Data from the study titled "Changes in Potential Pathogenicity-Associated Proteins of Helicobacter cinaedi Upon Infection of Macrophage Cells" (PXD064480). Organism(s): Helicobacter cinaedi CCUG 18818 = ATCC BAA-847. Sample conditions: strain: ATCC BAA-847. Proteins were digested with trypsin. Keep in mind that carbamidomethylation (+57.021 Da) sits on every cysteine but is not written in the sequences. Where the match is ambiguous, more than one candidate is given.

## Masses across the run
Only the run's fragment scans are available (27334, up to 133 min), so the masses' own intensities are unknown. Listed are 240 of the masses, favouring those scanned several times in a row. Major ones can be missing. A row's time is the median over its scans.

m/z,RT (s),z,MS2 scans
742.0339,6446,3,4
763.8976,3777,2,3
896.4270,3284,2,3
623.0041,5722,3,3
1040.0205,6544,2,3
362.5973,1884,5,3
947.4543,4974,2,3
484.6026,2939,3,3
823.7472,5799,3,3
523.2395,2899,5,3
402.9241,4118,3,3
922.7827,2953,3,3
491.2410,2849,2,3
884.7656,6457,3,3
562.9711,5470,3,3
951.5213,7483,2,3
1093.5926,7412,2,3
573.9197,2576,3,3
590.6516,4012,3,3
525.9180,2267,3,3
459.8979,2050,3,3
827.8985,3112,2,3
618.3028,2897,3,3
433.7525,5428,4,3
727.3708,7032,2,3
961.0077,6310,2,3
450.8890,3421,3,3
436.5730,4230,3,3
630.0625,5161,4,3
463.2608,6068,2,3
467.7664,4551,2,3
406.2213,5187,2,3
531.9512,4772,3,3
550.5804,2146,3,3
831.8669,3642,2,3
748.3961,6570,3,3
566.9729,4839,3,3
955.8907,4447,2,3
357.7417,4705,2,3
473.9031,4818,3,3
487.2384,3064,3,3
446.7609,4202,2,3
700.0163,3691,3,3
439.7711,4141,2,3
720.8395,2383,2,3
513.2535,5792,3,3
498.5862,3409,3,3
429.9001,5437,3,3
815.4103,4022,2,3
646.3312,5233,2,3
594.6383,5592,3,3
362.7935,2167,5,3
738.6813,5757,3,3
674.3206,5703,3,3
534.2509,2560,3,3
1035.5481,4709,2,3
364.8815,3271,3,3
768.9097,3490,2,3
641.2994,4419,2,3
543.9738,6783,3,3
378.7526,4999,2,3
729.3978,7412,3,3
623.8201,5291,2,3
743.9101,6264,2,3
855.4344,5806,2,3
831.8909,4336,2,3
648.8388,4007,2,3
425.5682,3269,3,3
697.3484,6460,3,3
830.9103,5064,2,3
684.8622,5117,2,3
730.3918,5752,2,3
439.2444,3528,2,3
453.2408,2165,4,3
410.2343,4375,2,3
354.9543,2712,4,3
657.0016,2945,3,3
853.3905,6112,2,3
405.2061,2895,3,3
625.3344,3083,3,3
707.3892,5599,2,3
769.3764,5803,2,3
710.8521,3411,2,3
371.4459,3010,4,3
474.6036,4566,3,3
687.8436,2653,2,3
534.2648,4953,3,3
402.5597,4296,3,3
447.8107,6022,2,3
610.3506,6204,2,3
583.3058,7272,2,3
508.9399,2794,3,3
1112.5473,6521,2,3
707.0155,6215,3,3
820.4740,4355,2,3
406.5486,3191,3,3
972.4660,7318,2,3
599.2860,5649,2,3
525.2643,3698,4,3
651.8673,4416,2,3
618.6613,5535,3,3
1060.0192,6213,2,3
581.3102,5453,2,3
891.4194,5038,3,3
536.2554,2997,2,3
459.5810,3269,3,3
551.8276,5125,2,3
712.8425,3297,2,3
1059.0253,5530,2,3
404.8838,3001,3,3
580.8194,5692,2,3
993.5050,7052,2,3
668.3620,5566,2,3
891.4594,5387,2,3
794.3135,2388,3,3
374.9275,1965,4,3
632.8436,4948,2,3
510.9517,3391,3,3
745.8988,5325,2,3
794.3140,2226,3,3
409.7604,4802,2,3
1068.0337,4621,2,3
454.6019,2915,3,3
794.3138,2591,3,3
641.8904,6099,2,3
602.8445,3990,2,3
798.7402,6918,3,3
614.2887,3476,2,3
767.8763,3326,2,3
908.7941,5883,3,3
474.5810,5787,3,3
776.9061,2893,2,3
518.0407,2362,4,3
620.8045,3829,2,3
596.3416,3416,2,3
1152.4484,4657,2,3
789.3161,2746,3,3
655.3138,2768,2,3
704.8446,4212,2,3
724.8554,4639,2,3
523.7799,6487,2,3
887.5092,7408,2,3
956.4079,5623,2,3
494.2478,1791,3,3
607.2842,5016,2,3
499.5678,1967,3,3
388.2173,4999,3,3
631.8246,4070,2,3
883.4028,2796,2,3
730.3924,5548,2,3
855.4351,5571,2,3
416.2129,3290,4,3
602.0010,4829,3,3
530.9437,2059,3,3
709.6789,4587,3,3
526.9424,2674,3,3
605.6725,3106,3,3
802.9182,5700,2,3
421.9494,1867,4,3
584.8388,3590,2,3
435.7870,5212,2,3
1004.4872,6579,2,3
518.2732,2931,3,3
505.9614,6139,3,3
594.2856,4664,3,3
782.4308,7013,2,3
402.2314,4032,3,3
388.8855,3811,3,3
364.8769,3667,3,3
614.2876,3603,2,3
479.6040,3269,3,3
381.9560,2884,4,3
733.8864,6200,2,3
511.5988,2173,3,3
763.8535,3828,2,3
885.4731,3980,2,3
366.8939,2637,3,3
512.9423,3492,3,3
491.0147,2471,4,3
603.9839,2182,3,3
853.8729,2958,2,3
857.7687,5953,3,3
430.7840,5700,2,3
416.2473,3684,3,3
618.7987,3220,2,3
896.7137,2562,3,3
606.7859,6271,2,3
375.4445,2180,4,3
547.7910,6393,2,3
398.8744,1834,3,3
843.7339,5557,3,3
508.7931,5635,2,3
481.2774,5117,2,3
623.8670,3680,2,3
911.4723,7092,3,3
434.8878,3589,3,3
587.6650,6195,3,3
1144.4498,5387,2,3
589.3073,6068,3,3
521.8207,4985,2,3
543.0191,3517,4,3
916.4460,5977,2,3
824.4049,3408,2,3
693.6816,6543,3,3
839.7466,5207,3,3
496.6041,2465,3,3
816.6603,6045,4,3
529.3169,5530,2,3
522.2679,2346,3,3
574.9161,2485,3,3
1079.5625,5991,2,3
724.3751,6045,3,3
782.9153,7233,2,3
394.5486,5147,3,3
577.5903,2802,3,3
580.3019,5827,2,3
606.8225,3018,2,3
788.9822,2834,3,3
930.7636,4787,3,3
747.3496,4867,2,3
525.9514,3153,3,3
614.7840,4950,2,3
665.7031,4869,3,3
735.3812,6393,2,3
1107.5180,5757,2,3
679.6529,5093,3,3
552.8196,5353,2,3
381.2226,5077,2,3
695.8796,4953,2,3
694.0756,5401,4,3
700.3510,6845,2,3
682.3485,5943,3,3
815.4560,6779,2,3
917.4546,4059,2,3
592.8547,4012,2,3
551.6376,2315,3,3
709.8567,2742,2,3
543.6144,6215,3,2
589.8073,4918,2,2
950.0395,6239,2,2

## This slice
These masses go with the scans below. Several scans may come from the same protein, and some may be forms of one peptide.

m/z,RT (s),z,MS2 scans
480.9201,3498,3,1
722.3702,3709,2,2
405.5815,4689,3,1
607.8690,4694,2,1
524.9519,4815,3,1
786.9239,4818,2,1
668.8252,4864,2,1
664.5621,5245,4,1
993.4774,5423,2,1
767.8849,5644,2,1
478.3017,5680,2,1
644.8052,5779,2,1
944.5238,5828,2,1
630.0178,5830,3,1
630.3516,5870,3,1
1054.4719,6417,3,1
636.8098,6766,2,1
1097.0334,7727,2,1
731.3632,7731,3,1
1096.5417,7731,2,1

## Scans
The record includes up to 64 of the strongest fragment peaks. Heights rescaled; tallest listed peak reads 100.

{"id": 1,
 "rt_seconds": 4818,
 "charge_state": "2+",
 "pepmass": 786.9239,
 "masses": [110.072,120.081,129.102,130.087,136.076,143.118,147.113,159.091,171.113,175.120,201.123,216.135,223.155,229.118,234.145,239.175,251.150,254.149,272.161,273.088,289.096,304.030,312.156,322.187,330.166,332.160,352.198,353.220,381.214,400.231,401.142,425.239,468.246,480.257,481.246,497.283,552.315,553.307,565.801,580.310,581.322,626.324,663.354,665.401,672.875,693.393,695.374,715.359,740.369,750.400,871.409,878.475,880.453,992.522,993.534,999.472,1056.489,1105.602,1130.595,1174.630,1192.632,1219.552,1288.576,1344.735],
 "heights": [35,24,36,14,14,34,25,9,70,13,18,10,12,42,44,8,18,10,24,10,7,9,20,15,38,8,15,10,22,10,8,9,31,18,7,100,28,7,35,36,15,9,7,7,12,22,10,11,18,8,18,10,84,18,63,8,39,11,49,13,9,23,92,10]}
Likeliest peptide: VETLHLGQNLSFSK
Confidence: 99%
Also possible: none in contention
Protein: DinB family protein (HCBAA847_0779, A0AAI8MN73)
Peaks accounted for: 880.453 = y8; 171.113 = internal LG; 993.534 = y9; 1130.595 = y10; 234.145 = y2; 229.118 = b2; 330.166 = b3; 580.310 = b5; 129.102 = y1-H2O; 565.801 = y10(2+); 110.072 = H immonium; 143.118 = internal LG-CO; 468.246 = y4; 552.315 = a5; 147.113 = y1; 120.081 = F immonium; 381.214 = y3; 693.393 = b6; 312.156 = b3-H2O; 201.123 = a2; 992.522 = b9; 251.150 = internal LH; 352.198 = internal TLH; 130.087 = y1-NH3; 1174.630 = b11-H2O; 223.155 = internal LH-CO; 1105.602 = b10; 695.374 = y6; 216.135 = y2-H2O; 1344.735 = y12; 878.475 = b8; 1192.632 = b11; 425.239 = b4-H2O; 665.401 = a6; 553.307 = b10(2+)

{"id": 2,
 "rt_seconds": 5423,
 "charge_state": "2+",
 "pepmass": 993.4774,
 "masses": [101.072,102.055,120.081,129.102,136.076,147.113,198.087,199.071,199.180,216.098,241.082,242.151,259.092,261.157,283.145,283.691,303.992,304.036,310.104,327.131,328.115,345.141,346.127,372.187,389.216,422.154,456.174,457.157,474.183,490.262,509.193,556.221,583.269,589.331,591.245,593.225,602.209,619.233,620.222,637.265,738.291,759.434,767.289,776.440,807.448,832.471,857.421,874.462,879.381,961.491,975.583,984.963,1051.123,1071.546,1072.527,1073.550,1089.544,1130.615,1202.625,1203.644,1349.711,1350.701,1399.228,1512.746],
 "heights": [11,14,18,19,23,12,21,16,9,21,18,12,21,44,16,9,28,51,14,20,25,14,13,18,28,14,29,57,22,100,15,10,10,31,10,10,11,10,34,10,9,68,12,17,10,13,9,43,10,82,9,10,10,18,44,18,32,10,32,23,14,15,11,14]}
Likeliest peptide: QSEEYFLQSN(deam)GIVTQGGK
Confidence: 99%
Also possible: none in contention
Protein: DUF459 domain-containing protein (HCBAA847_0090, A0AAI8QG38)
Peaks accounted for: 490.262 = y5; 961.491 = y10; 759.434 = y8; 457.157 = b4-NH3; 1072.527 = y11-NH3; 261.157 = y3; 874.462 = y9; 620.222 = b5-NH3; 1089.544 = y11; 1202.625 = y12; 589.331 = y6; 456.174 = b4-H2O; 389.216 = y4; 328.115 = b3-NH3; 136.076 = Y immonium; 474.183 = b4; 216.098 = b2; 259.092 = internal EE; 198.087 = b2-H2O; 327.131 = b3-H2O; 129.102 = y1-H2O; 241.082 = internal EE-H2O; 120.081 = F immonium; 372.187 = y4-NH3; 1071.546 = y11-H2O; 199.071 = b2-NH3; 422.154 = internal EEY; 1512.746 = y14; 102.055 = E immonium; 1349.711 = y13; 345.141 = b3; 346.127 = internal SEE; 767.289 = b6-NH3; 242.151 = internal LQ; 147.113 = y1; 101.072 = a1; 984.963 = parent-NH3(2+); 619.233 = b5-H2O; 879.381 = b7-H2O; 857.421 = y9-NH3

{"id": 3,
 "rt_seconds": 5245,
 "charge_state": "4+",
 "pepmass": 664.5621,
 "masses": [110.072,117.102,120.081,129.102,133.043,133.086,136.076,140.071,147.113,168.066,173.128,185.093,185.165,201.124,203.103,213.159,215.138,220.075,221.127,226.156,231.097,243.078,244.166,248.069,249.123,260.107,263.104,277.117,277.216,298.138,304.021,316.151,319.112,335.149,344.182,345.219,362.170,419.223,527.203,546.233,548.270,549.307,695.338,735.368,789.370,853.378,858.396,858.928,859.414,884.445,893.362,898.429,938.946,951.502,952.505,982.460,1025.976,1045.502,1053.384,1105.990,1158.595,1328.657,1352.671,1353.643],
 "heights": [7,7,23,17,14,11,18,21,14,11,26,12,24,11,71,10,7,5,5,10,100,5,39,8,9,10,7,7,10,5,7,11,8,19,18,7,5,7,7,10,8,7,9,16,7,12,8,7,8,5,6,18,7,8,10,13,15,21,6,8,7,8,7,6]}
Likeliest peptide: TEIVCSSCGGHLGHIFYGEGFTPK as its M+2 isotope
Confidence: 99%
Also possible: none in contention
Protein: peptide-methionine (R)-S-oxide reductase (HCBAA847_0927, A0AAI8MLZ5)
Peaks accounted for: 231.097 = b2; 203.103 = a2; 244.166 = y2; 185.165 = internal IV-CO; 120.081 = F immonium; 1045.502 = y9; 136.076 = Y immonium; 344.182 = b3; 898.429 = y8; 129.102 = y1-H2O; 735.368 = y7; 1025.976 = y19(2+); 133.043 = C(cam) immonium; 147.113 = y1; 982.460 = y18(2+); 213.159 = internal IV; 226.156 = y2-H2O; 260.107 = internal VC; 249.123 = internal FT; 248.069 = internal CS; 1105.990 = y20(2+); 110.072 = H immonium; 938.946 = y17(2+); 1158.595 = y10; 549.307 = y5; 858.928 = y16(2+); 1352.671 = y12; 220.075 = internal CS-CO; 221.127 = internal FT-CO

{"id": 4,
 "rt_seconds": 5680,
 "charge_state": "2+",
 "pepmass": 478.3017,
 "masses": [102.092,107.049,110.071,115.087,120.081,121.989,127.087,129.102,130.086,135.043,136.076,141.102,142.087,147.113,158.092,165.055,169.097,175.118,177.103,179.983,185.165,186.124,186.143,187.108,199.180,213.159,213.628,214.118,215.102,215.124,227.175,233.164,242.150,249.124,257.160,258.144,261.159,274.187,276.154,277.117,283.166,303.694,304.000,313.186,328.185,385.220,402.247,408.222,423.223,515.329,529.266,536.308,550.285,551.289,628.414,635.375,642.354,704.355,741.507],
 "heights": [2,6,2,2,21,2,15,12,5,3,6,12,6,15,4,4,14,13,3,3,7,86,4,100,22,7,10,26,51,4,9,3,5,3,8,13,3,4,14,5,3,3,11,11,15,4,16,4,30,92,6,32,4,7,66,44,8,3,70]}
Likeliest peptide: DVLILQVR
Confidence: 99%
Also possible: none in contention
Protein: DinB family protein (HCBAA847_0779, A0AAI8MN73)
Peaks accounted for: 187.108 = a2; 515.329 = y4; 741.507 = y6; 628.414 = y5; 215.102 = b2; 199.180 = internal LI-CO; 402.247 = y3; 328.185 = b3; 175.118 = y1; 227.175 = internal LI; 257.160 = y2-NH3; 213.159 = internal VL; 185.165 = internal VL-CO; 242.150 = internal LQ; 385.220 = y3-NH3; 158.092 = y1-NH3; 274.187 = y2

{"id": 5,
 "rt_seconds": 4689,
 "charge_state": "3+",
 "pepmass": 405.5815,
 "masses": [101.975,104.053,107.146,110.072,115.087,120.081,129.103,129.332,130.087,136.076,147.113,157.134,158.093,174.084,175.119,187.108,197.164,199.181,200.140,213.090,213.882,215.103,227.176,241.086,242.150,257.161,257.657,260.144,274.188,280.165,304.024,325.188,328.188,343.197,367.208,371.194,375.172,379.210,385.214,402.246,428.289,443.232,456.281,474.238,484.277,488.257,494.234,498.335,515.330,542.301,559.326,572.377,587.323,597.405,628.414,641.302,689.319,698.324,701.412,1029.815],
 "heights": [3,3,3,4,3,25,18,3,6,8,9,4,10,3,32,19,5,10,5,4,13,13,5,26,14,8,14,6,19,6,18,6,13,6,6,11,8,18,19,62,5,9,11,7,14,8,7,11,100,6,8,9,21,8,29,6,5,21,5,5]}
Against scan 4, this peptide measures about 259.13 Da heavier. Shared peaks include that scan's y1, y2, y3, y4 and y5. Moved by the same mass: scan 4's b2 to 474.238 (b4 here), b3 to 587.323 (b5 here).
Likeliest peptide: MKDVLILQVR
Confidence: 99%
Also possible: none in contention
Protein: DinB family protein (HCBAA847_0779, A0AAI8MN73)
Peaks accounted for: 515.330 = y4; 402.246 = y3; 175.119 = y1; 628.414 = y5; 587.323 = b5; 187.108 = internal DV-CO; 274.188 = y2; 242.150 = internal LQ; 215.103 = internal DV; 328.188 = internal DVL; 456.281 = internal KDVL; 158.093 = y1-NH3; 199.181 = internal LI-CO; 257.161 = y2-NH3; 375.172 = b3; 559.326 = a5; 474.238 = b4; 343.197 = internal KDV; 260.144 = b2; 227.176 = internal LI; 104.053 = M immonium

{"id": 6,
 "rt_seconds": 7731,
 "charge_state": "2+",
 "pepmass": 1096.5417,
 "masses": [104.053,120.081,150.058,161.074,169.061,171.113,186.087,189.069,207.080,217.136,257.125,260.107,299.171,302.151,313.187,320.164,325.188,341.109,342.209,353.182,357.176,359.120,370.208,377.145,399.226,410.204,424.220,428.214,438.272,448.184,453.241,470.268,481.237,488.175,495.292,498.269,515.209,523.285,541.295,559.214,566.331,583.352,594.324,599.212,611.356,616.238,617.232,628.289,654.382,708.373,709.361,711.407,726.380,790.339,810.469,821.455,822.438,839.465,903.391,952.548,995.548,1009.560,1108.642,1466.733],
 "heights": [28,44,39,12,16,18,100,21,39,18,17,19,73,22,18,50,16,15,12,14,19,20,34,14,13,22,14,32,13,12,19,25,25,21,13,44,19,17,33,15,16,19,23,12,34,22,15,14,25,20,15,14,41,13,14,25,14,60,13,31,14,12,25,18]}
Likeliest peptide: GQIAGALDILGVENDFAGMLGM
Confidence: 99%
Also possible: none in contention
Protein: DinB family protein (HCBAA847_0779, A0AAI8MN73)
Peaks accounted for: 186.087 = b2; 299.171 = b3; 839.465 = b9; 320.164 = y3; 498.269 = b6; 120.081 = F immonium; 726.380 = b8; 150.058 = y1; 207.080 = y2; 611.356 = b7; 370.208 = b4; 952.548 = b10; 104.053 = M immonium; 481.237 = b6-NH3; 821.455 = b9-H2O; 1108.642 = b12; 594.324 = b7-NH3; 410.204 = b5-NH3; 302.151 = y3-H2O; 189.069 = y2-H2O; 708.373 = b8-H2O; 359.120 = internal END; 260.107 = internal AGM; 357.176 = internal GALD; 171.113 = internal LG; 313.187 = internal QIA; 1466.733 = b15; 169.061 = b2-NH3; 709.361 = b8-NH3; 341.109 = internal END-H2O; 822.438 = b9-NH3; 353.182 = b4-NH3; 377.145 = internal NDF; 399.226 = internal DILG; 448.184 = internal NDFA; 1009.560 = b11

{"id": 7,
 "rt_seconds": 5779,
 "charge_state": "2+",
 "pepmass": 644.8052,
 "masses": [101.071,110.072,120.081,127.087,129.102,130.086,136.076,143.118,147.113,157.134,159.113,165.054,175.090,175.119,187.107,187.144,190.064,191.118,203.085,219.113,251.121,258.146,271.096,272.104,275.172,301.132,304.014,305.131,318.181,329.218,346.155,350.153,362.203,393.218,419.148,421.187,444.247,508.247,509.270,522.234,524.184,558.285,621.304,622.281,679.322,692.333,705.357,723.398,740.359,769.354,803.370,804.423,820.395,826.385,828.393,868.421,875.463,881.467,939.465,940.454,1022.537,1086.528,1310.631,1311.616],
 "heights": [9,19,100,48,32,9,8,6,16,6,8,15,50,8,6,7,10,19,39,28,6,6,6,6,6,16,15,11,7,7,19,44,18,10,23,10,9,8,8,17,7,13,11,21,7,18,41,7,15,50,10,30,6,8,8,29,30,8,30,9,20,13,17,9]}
Likeliest peptide: AMFAVFNDM(ox)VK
Confidence: 99%
Also possible: none in contention
Protein: DinB family protein (HCBAA847_0779, A0AAI8MN73)
Peaks accounted for: 120.081 = F immonium; 175.090 = a2; 769.354 = y6; 350.153 = b3; 705.357 = y6-CH4SO; 203.085 = b2; 129.102 = y1-H2O; 804.423 = y7-CH4SO; 875.463 = y8-CH4SO; 939.465 = y8; 868.421 = y7; 622.281 = y5; 147.113 = y1; 558.285 = y5-CH4SO; 1086.528 = y9; 393.218 = y3; 421.187 = b4; 130.086 = y1-NH3; 444.247 = y4-CH4SO; 508.247 = y4; 329.218 = y3-CH4SO; 524.184 = internal FNDM(ox); 318.181 = internal FAV

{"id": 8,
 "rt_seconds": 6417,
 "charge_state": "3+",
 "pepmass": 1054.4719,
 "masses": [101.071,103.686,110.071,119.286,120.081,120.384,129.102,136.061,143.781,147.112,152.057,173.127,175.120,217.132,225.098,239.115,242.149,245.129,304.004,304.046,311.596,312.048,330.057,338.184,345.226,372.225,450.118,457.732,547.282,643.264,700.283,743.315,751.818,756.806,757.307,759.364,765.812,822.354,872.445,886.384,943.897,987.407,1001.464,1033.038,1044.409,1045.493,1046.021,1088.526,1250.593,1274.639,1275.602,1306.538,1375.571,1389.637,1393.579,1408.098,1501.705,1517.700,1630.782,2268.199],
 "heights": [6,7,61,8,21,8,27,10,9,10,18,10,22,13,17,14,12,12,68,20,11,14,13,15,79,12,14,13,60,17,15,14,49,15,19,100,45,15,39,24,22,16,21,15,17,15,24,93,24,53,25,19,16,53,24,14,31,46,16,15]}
Likeliest peptide: FPTHCGWASFDSHIQDSVSELPDSDGIR as its M+1 isotope
Confidence: 99%
Also possible: none in contention
Protein: peptide-methionine (R)-S-oxide reductase (HCBAA847_0927, A0AAI8MLZ5)
Peaks accounted for: 759.364 = y7; 1088.526 = y10; 345.226 = y3; 110.071 = H immonium; 547.282 = y5; 1274.639 = y12; 1389.637 = y13; 1517.700 = y14; 765.812 = b13(2+); 872.445 = y8; 1250.593 = y23-H2O(2+); 886.384 = b7; 1393.579 = b12; 943.897 = b16(2+); 175.120 = y1; 120.081 = F immonium; 757.307 = b13-H2O(2+) iso1; 1306.538 = b11; 643.264 = b5; 225.098 = internal SH; 987.407 = b17(2+); 1630.782 = y15; 1375.571 = b12-H2O; 338.184 = internal SHI; 756.806 = b13-H2O(2+); 822.354 = b14(2+); 700.283 = b6; 1408.098 = y25(2+); 239.115 = internal TH; 217.132 = a2; 245.129 = b2; 242.149 = internal IQ; 101.071 = Q immonium

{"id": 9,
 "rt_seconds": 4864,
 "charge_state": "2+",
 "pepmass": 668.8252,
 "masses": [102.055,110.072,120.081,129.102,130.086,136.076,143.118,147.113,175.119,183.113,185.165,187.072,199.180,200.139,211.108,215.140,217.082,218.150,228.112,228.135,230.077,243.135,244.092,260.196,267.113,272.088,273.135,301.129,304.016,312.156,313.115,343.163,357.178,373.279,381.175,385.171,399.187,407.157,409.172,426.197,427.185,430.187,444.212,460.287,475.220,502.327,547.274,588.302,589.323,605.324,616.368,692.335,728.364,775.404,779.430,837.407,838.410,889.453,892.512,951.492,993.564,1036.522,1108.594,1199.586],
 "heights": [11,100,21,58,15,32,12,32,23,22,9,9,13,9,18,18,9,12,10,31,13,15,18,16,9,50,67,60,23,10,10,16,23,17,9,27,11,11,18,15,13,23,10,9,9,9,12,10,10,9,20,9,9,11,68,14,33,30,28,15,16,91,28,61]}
Likeliest peptide: HYFNWELATR
Confidence: 99%
Also possible: none in contention
Protein: DUF459 domain-containing protein (HCBAA847_0090, A0AAI8QG38)
Peaks accounted for: 110.072 = H immonium; 1036.522 = y8; 273.135 = a2; 1199.586 = y9; 301.129 = b2; 136.076 = Y immonium; 889.453 = y7; 175.119 = y1; 430.187 = b3-H2O; 120.081 = F immonium; 102.055 = E immonium; 775.404 = y6; 589.323 = y5; 460.287 = y4

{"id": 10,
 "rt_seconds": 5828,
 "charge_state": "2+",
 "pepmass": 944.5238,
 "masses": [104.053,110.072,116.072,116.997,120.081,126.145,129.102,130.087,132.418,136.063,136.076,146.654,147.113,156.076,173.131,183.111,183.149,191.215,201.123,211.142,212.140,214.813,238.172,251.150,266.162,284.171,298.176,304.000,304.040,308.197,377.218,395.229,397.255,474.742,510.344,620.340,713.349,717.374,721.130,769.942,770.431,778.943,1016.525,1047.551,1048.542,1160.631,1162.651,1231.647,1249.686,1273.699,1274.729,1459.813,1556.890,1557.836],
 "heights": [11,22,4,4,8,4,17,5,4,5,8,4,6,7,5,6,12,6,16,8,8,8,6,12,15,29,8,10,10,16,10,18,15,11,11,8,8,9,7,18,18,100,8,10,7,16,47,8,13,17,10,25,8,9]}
Likeliest peptide: ISMPPLSPQEQAVILHK
Confidence: 99%
Also possible: none in contention
Protein: peptide-methionine (R)-S-oxide reductase (HCBAA847_0927, A0AAI8MLZ5)
Peaks accounted for: 778.943 = y14(2+); 1162.651 = y10; 284.171 = y2; 1459.813 = y13; 110.072 = H immonium; 395.229 = internal PPLS; 770.431 = y14-NH3(2+); 769.942 = y14-H2O(2+); 129.102 = y1-H2O; 201.123 = b2; 308.197 = internal PPL; 266.162 = y2-H2O; 397.255 = y3; 1249.686 = y11; 183.149 = internal PL-CO; 251.150 = internal LH; 104.053 = M immonium; 510.344 = y4; 620.340 = internal PPLSPQ; 211.142 = internal PL; 298.176 = internal PLS; 1556.890 = y14; 147.113 = y1; 183.111 = b2-H2O; 173.131 = a2; 130.087 = y1-NH3

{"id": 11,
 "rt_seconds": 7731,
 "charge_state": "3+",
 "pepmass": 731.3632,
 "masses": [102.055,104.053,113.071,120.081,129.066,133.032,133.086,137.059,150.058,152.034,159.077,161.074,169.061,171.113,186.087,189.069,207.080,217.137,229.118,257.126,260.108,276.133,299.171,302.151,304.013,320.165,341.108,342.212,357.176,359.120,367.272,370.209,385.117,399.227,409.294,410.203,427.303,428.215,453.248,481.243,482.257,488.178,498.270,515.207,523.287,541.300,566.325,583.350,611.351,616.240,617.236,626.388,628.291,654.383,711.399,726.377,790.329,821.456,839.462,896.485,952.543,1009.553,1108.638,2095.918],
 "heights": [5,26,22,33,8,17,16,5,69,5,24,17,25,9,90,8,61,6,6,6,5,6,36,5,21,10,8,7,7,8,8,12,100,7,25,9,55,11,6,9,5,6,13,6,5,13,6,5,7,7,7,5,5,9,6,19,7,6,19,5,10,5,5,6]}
Same neutral mass as scan 6, at another charge and at about the same time. Shared peaks include scan 6's b7, b8, b9, b10, b12, y1, y2 and y3.
Likeliest peptide: GQIAGALDILGVENDFAGMLGM
Confidence: 99%
Also possible: none in contention
Protein: DinB family protein (HCBAA847_0779, A0AAI8MN73)
Peaks accounted for: 186.087 = b2; 150.058 = y1; 207.080 = y2; 299.171 = b3; 120.081 = F immonium; 104.053 = M immonium; 169.061 = b2-NH3; 726.377 = b8; 839.462 = b9; 498.270 = b6; 370.209 = b4; 320.165 = y3; 952.543 = b10; 410.203 = b5-NH3; 171.113 = internal LG; 481.243 = b6-NH3; 189.069 = y2-H2O; 359.120 = internal END; 341.108 = internal END-H2O; 129.066 = internal AG; 357.176 = internal GALD; 342.212 = a4; 399.227 = internal DILG; 611.351 = b7; 821.456 = b9-H2O; 276.133 = internal FAG; 229.118 = internal LD; 260.108 = internal AGM; 1108.638 = b12; 302.151 = y3-H2O; 102.055 = E immonium

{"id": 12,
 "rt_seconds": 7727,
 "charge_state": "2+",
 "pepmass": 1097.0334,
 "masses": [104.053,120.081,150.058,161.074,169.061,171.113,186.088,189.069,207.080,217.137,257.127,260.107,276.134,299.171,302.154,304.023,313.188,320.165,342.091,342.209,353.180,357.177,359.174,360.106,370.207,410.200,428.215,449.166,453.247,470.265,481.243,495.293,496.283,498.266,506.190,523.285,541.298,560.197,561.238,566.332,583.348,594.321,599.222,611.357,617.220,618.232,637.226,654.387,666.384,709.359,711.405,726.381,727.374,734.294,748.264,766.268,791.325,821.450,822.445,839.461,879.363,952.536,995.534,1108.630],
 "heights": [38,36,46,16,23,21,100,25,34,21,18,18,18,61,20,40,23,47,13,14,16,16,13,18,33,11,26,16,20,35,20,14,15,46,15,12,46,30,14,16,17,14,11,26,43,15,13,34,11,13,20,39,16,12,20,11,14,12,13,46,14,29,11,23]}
Against scan 6, this peptide measures about 0.98 Da heavier. The peaks in common include scan 6's b7, b8, b9, b10, b12, y1, y2 and y3.
Likeliest peptide: GQIAGALDILGVEN(deam)DFAGMLGM
Confidence: 90%
Also possible: none in contention
Protein: DinB family protein (HCBAA847_0779, A0AAI8MN73)
Peaks accounted for: 186.088 = b2; 299.171 = b3; 320.165 = y3; 839.461 = b9; 150.058 = y1; 498.266 = b6; 726.381 = b8; 104.053 = M immonium; 120.081 = F immonium; 207.080 = y2; 370.207 = b4; 952.536 = b10; 611.357 = b7; 189.069 = y2-H2O; 169.061 = b2-NH3; 313.188 = internal QIA; 1108.630 = b12; 171.113 = internal LG; 302.154 = y3-H2O; 481.243 = b6-NH3; 360.106 = internal EN(deam)D; 276.134 = internal FAG; 260.107 = internal AGM; 449.166 = internal N(deam)DFA; 353.180 = b4-NH3; 357.177 = internal GALD; 594.321 = b7-NH3; 822.445 = b9-NH3; 709.359 = b8-NH3; 342.091 = internal EN(deam)D-H2O; 359.174 = internal GMLG; 821.450 = b9-H2O; 410.200 = b5-NH3

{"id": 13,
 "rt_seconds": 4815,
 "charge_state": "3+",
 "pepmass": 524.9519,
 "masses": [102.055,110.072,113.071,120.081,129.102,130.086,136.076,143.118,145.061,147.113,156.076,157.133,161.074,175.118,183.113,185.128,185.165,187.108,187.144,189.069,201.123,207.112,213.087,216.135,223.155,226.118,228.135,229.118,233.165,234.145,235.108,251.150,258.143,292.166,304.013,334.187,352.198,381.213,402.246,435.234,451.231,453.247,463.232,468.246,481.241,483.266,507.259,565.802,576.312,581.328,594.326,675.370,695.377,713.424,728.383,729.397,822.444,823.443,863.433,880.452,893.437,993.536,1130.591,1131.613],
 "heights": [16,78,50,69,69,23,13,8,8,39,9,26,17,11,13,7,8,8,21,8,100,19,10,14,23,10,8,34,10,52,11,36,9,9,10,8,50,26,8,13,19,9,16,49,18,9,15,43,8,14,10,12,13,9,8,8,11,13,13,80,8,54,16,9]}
The same neutral mass as scan 1, at another charge and at about the same time. The peaks in common include scan 1's y2, y3, y4, y6, y8, y9, y10 and y10(2+).
Likeliest peptide: VETLHLGQNLSFSK
Confidence: 99%
Also possible: none in contention
Protein: DinB family protein (HCBAA847_0779, A0AAI8MN73)
Peaks accounted for: 201.123 = a2; 880.452 = y8; 110.072 = H immonium; 120.081 = F immonium; 129.102 = y1-H2O; 993.536 = y9; 234.145 = y2; 352.198 = internal TLH; 468.246 = y4; 565.802 = y10(2+); 147.113 = y1; 251.150 = internal LH; 229.118 = b2; 381.213 = y3; 223.155 = internal LH-CO; 130.086 = y1-NH3; 207.112 = internal SF-CO; 481.241 = internal ETLH; 102.055 = E immonium; 1130.591 = y10; 581.328 = y5; 216.135 = y2-H2O; 863.433 = y8-NH3; 695.377 = y6; 235.108 = internal SF; 334.187 = internal TLH-H2O; 228.135 = internal NL; 728.383 = y13-H2O(2+)

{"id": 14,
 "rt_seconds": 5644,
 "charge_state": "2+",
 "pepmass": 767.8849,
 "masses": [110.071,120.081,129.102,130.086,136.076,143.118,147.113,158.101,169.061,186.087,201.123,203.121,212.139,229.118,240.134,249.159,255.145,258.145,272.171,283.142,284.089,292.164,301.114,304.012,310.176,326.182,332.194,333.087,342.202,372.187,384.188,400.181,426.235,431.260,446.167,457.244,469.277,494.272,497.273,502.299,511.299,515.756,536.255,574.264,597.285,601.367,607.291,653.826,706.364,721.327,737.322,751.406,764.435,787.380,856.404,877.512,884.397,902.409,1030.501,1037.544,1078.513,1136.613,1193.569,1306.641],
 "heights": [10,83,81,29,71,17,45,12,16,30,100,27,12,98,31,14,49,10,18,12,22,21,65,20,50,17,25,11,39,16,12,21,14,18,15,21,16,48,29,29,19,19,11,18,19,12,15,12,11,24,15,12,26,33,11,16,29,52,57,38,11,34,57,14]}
Likeliest peptide: DLLYKDCGLFYK
Confidence: 99%
Also possible: none in contention
Protein: DinB family protein (HCBAA847_0779, A0AAI8MN73)
Peaks accounted for: 201.123 = a2; 229.118 = b2; 120.081 = F immonium; 129.102 = y1-H2O; 136.076 = Y immonium; 1030.501 = y8; 1193.569 = y9; 902.409 = y7; 310.176 = y2; 147.113 = y1; 342.202 = b3; 787.380 = y6; 130.086 = y1-NH3; 884.397 = y7-H2O; 457.244 = y3; 292.164 = y2-H2O; 597.285 = y9(2+); 515.756 = y8(2+); 446.167 = internal DCGL; 1306.641 = y10; 653.826 = y10(2+); 333.087 = internal DCG; 1078.513 = b9
Likely interfering peptide: GQDVVCIYVAVGQK [z=2] - 186.087 = b2; 301.114 = b3; 332.194 = y3; 400.181 = b4; 431.260 = y4; 502.299 = y5; 601.367 = y6; 877.512 = y8; 1037.544 = y9; 1136.613 = y10

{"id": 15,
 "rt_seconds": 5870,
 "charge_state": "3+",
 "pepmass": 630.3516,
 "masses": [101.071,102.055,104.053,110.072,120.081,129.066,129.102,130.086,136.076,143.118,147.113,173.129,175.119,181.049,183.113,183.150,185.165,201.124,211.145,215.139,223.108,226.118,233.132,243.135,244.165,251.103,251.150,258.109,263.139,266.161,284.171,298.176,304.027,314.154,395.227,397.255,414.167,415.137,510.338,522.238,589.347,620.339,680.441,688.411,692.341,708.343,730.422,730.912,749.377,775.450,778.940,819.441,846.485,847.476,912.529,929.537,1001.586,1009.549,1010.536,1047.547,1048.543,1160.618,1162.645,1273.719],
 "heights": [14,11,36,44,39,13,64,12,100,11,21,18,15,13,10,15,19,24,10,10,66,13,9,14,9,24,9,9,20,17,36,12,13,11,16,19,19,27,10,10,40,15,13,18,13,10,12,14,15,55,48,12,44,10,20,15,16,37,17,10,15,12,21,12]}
Likeliest peptide: ISMPPLSPQEQAVILHK as its M+1 isotope
Confidence: 99%
Also possible: none in contention
Protein: peptide-methionine (R)-S-oxide reductase (HCBAA847_0927, A0AAI8MLZ5)
Peaks accounted for: 129.102 = y1-H2O; 778.940 = y14(2+); 110.072 = H immonium; 104.053 = M immonium; 284.171 = y2; 201.124 = b2; 1162.645 = y10; 147.113 = y1; 397.255 = y3; 173.129 = a2; 266.161 = y2-H2O; 395.227 = internal PPLS; 620.339 = internal PPLSPQ; 101.071 = Q immonium; 680.441 = y6; 730.422 = y13(2+); 130.086 = y1-NH3; 298.176 = internal PLS; 102.055 = E immonium; 314.154 = b3-H2O; 183.113 = b2-H2O; 510.338 = y4

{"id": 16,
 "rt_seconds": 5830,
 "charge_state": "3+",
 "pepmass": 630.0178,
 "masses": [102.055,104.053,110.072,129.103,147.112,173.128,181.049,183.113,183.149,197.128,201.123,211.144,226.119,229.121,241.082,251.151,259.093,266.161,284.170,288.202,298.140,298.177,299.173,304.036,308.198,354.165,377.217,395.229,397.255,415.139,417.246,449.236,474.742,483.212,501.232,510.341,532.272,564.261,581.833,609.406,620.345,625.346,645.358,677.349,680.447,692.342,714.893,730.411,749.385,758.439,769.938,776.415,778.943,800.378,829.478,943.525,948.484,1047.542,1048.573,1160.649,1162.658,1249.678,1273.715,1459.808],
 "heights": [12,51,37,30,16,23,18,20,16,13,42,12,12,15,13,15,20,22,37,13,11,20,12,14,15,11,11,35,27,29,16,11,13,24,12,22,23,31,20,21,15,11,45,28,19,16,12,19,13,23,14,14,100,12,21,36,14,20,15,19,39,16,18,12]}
The same neutral mass as scan 10, in a different charge state and at about the same time. Shared peaks include that scan's y1, y2, y3, y4, y10, y11, y13 and y14(2+).
Likeliest peptide: ISMPPLSPQEQAVILHK
Confidence: 99%
Also possible: none in contention
Protein: peptide-methionine (R)-S-oxide reductase (HCBAA847_0927, A0AAI8MLZ5)
Peaks accounted for: 778.943 = y14(2+); 104.053 = M immonium; 201.123 = b2; 1162.658 = y10; 284.170 = y2; 110.072 = H immonium; 395.229 = internal PPLS; 129.103 = y1-H2O; 397.255 = y3; 173.128 = a2; 510.341 = y4; 266.161 = y2-H2O; 609.406 = y5; 183.113 = b2-H2O; 581.833 = y10(2+); 298.177 = internal PLS; 730.411 = y13(2+); 680.447 = y6; 183.149 = internal PL-CO; 1249.678 = y11; 147.112 = y1; 251.151 = internal LH; 1048.573 = y9-NH3; 308.198 = internal PPL; 769.938 = y14-H2O(2+); 226.119 = internal PQ; 102.055 = E immonium; 211.144 = internal PL; 1459.808 = y13; 625.346 = y11(2+)

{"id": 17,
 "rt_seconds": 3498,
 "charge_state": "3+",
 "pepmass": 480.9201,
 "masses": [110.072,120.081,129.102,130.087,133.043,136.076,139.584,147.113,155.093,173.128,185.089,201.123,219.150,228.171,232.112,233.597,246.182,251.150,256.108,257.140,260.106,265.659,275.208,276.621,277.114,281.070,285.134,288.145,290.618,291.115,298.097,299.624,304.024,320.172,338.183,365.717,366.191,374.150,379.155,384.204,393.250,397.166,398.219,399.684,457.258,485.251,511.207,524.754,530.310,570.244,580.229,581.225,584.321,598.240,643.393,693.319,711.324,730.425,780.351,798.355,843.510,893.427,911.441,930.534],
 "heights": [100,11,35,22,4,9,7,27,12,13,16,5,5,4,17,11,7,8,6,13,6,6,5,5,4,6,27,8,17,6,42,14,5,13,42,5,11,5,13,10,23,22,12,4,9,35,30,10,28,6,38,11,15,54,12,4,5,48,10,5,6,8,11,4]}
Likeliest peptide: HCVNSLSLHFVK
Confidence: 99%
Also possible: none in contention
Protein: peptide-methionine (R)-S-oxide reductase (HCBAA847_0927, A0AAI8MLZ5)
Peaks accounted for: 110.072 = H immonium; 598.240 = b5; 730.425 = y6; 338.183 = internal SLH; 298.097 = b2; 580.229 = b5-H2O; 485.251 = internal SLHF; 129.102 = y1-H2O; 511.207 = b4; 530.310 = y4; 285.134 = internal HF; 147.113 = y1; 393.250 = y3; 130.087 = y1-NH3; 397.166 = b3; 290.618 = b5-H2O(2+); 232.112 = internal CV-CO; 299.624 = b5(2+); 173.128 = internal SL-CO; 257.140 = internal HF-CO; 320.172 = internal SLH-H2O; 379.155 = b3-H2O; 398.219 = internal LHF; 643.393 = y5; 120.081 = F immonium; 911.441 = b8; 384.204 = internal HFV; 780.351 = b7-H2O; 524.754 = b9(2+); 457.258 = y8-NH3(2+); 251.150 = internal LH; 893.427 = b8-H2O; 246.182 = y2; 260.106 = internal CV; 570.244 = a5; 265.659 = y4(2+); 843.510 = y7; 256.108 = b4(2+); 365.717 = y6(2+); 201.123 = internal SL; 798.355 = b7; 711.324 = b6; 374.150 = internal CVN; 693.319 = b6-H2O; 930.534 = y8; 133.043 = C(cam) immonium; 399.684 = b7(2+); 228.171 = y2-H2O

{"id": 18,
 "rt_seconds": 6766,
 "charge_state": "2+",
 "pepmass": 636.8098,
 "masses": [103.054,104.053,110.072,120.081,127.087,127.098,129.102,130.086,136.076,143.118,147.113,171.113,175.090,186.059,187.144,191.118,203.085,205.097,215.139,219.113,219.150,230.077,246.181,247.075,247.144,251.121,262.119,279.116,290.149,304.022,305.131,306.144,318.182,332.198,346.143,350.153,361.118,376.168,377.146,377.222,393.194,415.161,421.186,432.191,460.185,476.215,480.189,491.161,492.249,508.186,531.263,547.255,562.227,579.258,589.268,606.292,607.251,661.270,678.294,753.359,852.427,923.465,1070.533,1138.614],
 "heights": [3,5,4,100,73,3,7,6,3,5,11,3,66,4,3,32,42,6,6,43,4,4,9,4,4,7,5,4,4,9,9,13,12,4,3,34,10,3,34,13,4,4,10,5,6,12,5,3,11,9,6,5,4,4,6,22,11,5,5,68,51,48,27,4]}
Against scan 7, this peptide measures about 15.99 Da lighter. Shared peaks include that scan's b2, b3, b4 and y1. Shifted by that mass: that scan's y3 to 377.222, y4 to 492.249, y5 to 606.292, y6 to 753.359, y7 to 852.427.
Likeliest peptide: AMFAVFNDMVK
Confidence: 99%
Also possible: none in contention
Protein: DinB family protein (HCBAA847_0779, A0AAI8MN73)
Peaks accounted for: 120.081 = F immonium; 753.359 = y6; 175.090 = a2; 852.427 = y7; 923.465 = y8; 219.113 = internal FA; 203.085 = b2; 350.153 = b3; 377.146 = internal FND; 191.118 = internal FA-CO; 1070.533 = y9; 606.292 = y5; 377.222 = y3; 318.182 = internal FAV; 476.215 = internal VFND; 147.113 = y1; 492.249 = y4; 421.186 = b4; 361.118 = internal NDM; 246.181 = y2; 508.186 = internal FNDM; 129.102 = y1-H2O; 251.121 = internal MF-CO; 589.268 = y5-NH3; 460.185 = internal NDMV; 130.086 = y1-NH3; 104.053 = M immonium; 143.118 = internal AV-CO; 262.119 = internal FN; 219.150 = internal VF-CO; 230.077 = internal ND; 393.194 = a4; 247.144 = internal VF; 247.075 = internal DM; 279.116 = internal MF; 171.113 = internal AV; 346.143 = internal DMV

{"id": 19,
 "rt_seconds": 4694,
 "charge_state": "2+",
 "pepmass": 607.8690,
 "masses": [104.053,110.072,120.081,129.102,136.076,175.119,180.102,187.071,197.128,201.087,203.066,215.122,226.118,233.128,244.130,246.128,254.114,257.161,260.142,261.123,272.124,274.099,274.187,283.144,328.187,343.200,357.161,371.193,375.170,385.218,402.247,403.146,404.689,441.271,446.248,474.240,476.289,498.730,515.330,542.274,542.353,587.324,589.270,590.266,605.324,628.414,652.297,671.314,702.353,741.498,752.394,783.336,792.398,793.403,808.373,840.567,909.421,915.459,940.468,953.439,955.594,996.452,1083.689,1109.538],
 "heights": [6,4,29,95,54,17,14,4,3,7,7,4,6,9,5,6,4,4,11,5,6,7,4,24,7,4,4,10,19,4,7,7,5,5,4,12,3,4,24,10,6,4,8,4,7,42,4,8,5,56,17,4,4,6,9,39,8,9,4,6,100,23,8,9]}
The same neutral mass as scan 5, in a different charge state and at about the same time. The peaks in common include scan 5's b3, b4, b5, y1, y2, y3, y4 and y5.
Likeliest peptide: MKDVLILQVR
Confidence: 99%
Also possible: none in contention
Protein: DinB family protein (HCBAA847_0779, A0AAI8MN73)
Peaks accounted for: 955.594 = y8; 741.498 = y6; 628.414 = y5; 840.567 = y7; 515.330 = y4; 375.170 = b3; 175.119 = y1; 474.240 = b4; 260.142 = b2; 1083.689 = y9; 402.247 = y3; 328.187 = internal DVL; 542.353 = y9(2+); 104.053 = M immonium; 441.271 = internal DVLI; 244.130 = internal KD; 587.324 = b5; 357.161 = b3-H2O; 385.218 = y3-NH3; 343.200 = internal KDV; 274.187 = y2; 257.161 = y2-NH3

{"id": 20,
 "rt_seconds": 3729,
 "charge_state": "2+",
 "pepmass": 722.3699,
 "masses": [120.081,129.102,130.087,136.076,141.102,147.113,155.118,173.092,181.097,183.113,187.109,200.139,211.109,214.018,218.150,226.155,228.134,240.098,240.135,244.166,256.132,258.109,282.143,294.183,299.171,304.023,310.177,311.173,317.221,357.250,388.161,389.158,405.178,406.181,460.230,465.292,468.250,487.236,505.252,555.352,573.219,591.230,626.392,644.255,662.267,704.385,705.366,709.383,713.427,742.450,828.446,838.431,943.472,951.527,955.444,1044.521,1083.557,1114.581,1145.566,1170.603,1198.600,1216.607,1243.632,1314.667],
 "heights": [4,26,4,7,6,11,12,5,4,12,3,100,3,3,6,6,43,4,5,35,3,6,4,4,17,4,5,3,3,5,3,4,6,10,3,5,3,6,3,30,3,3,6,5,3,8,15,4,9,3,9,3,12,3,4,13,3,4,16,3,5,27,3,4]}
Likeliest peptide: NIATTDDSAPTLPK
Confidence: 99%
Also possible: none in contention
Protein: DUF459 domain-containing protein (HCBAA847_0090, A0AAI8QG38)
Peaks accounted for: 200.139 = a2; 228.134 = b2; 244.166 = y2; 555.352 = y5; 1216.607 = y12; 129.102 = y1-H2O; 299.171 = b3; 1145.566 = y11; 1044.521 = y10; 943.472 = y9; 147.113 = y1; 828.446 = y8; 626.392 = y6; 226.155 = y2-H2O; 173.092 = internal AT; 357.250 = y3; 1198.600 = y12-H2O; 130.087 = y1-NH3; 282.143 = b3-NH3; 211.109 = b2-NH3

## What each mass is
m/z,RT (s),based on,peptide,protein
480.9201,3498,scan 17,HCVNSLSLHFVK,peptide-methionine (R)-S-oxide reductase (A0AAI8MLZ5)
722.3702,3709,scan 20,NIATTDDSAPTLPK,DUF459 domain-containing protein (A0AAI8QG38)
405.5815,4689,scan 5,MKDVLILQVR,DinB family protein (A0AAI8MN73)
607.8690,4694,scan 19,MKDVLILQVR,DinB family protein (A0AAI8MN73)
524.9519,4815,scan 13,VETLHLGQNLSFSK,DinB family protein (A0AAI8MN73)
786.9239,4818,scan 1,VETLHLGQNLSFSK,DinB family protein (A0AAI8MN73)
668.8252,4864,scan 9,HYFNWELATR,DUF459 domain-containing protein (A0AAI8QG38)
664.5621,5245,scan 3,TEIVCSSCGGHLGHIFYGEGFTPK as its M+2 isotope,peptide-methionine (R)-S-oxide reductase (A0AAI8MLZ5)
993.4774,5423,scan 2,QSEEYFLQSN(deam)GIVTQGGK,DUF459 domain-containing protein (A0AAI8QG38)
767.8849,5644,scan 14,DLLYKDCGLFYK,DinB family protein (A0AAI8MN73)
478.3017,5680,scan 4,DVLILQVR,DinB family protein (A0AAI8MN73)
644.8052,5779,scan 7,AMFAVFNDM(ox)VK,DinB family protein (A0AAI8MN73)
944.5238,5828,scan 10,ISMPPLSPQEQAVILHK,peptide-methionine (R)-S-oxide reductase (A0AAI8MLZ5)
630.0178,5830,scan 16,ISMPPLSPQEQAVILHK,peptide-methionine (R)-S-oxide reductase (A0AAI8MLZ5)
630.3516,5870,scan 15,ISMPPLSPQEQAVILHK as its M+1 isotope,peptide-methionine (R)-S-oxide reductase (A0AAI8MLZ5)
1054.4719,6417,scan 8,FPTHCGWASFDSHIQDSVSELPDSDGIR as its M+1 isotope,peptide-methionine (R)-S-oxide reductase (A0AAI8MLZ5)
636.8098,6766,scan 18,AMFAVFNDMVK,DinB family protein (A0AAI8MN73)
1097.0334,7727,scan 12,GQIAGALDILGVEN(deam)DFAGMLGM,DinB family protein (A0AAI8MN73)
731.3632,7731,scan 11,GQIAGALDILGVENDFAGMLGM,DinB family protein (A0AAI8MN73)
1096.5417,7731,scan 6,GQIAGALDILGVENDFAGMLGM,DinB family protein (A0AAI8MN73)

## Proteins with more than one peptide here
- Scans 1, 4, 5, 6, 7, 11, 12, 13, 14, 18 and 19: 6 peptides of DinB family protein (HCBAA847_0779, A0AAI8MN73). These scans cover residues 1-10, 18-28, 33-44, 124-137 and 155-176 of its 176 residues.
- Scans 2, 9 and 20: 3 peptides of DUF459 domain-containing protein (HCBAA847_0090, A0AAI8QG38). These scans cover residues 169-182, 288-297 and 384-401 of its 457 residues.
- Scans 3, 8, 10, 15, 16 and 17: 4 peptides of peptide-methionine (R)-S-oxide reductase (HCBAA847_0927, A0AAI8MLZ5). These scans cover residues 5-21, 56-107 and 111-122 of its 123 residues.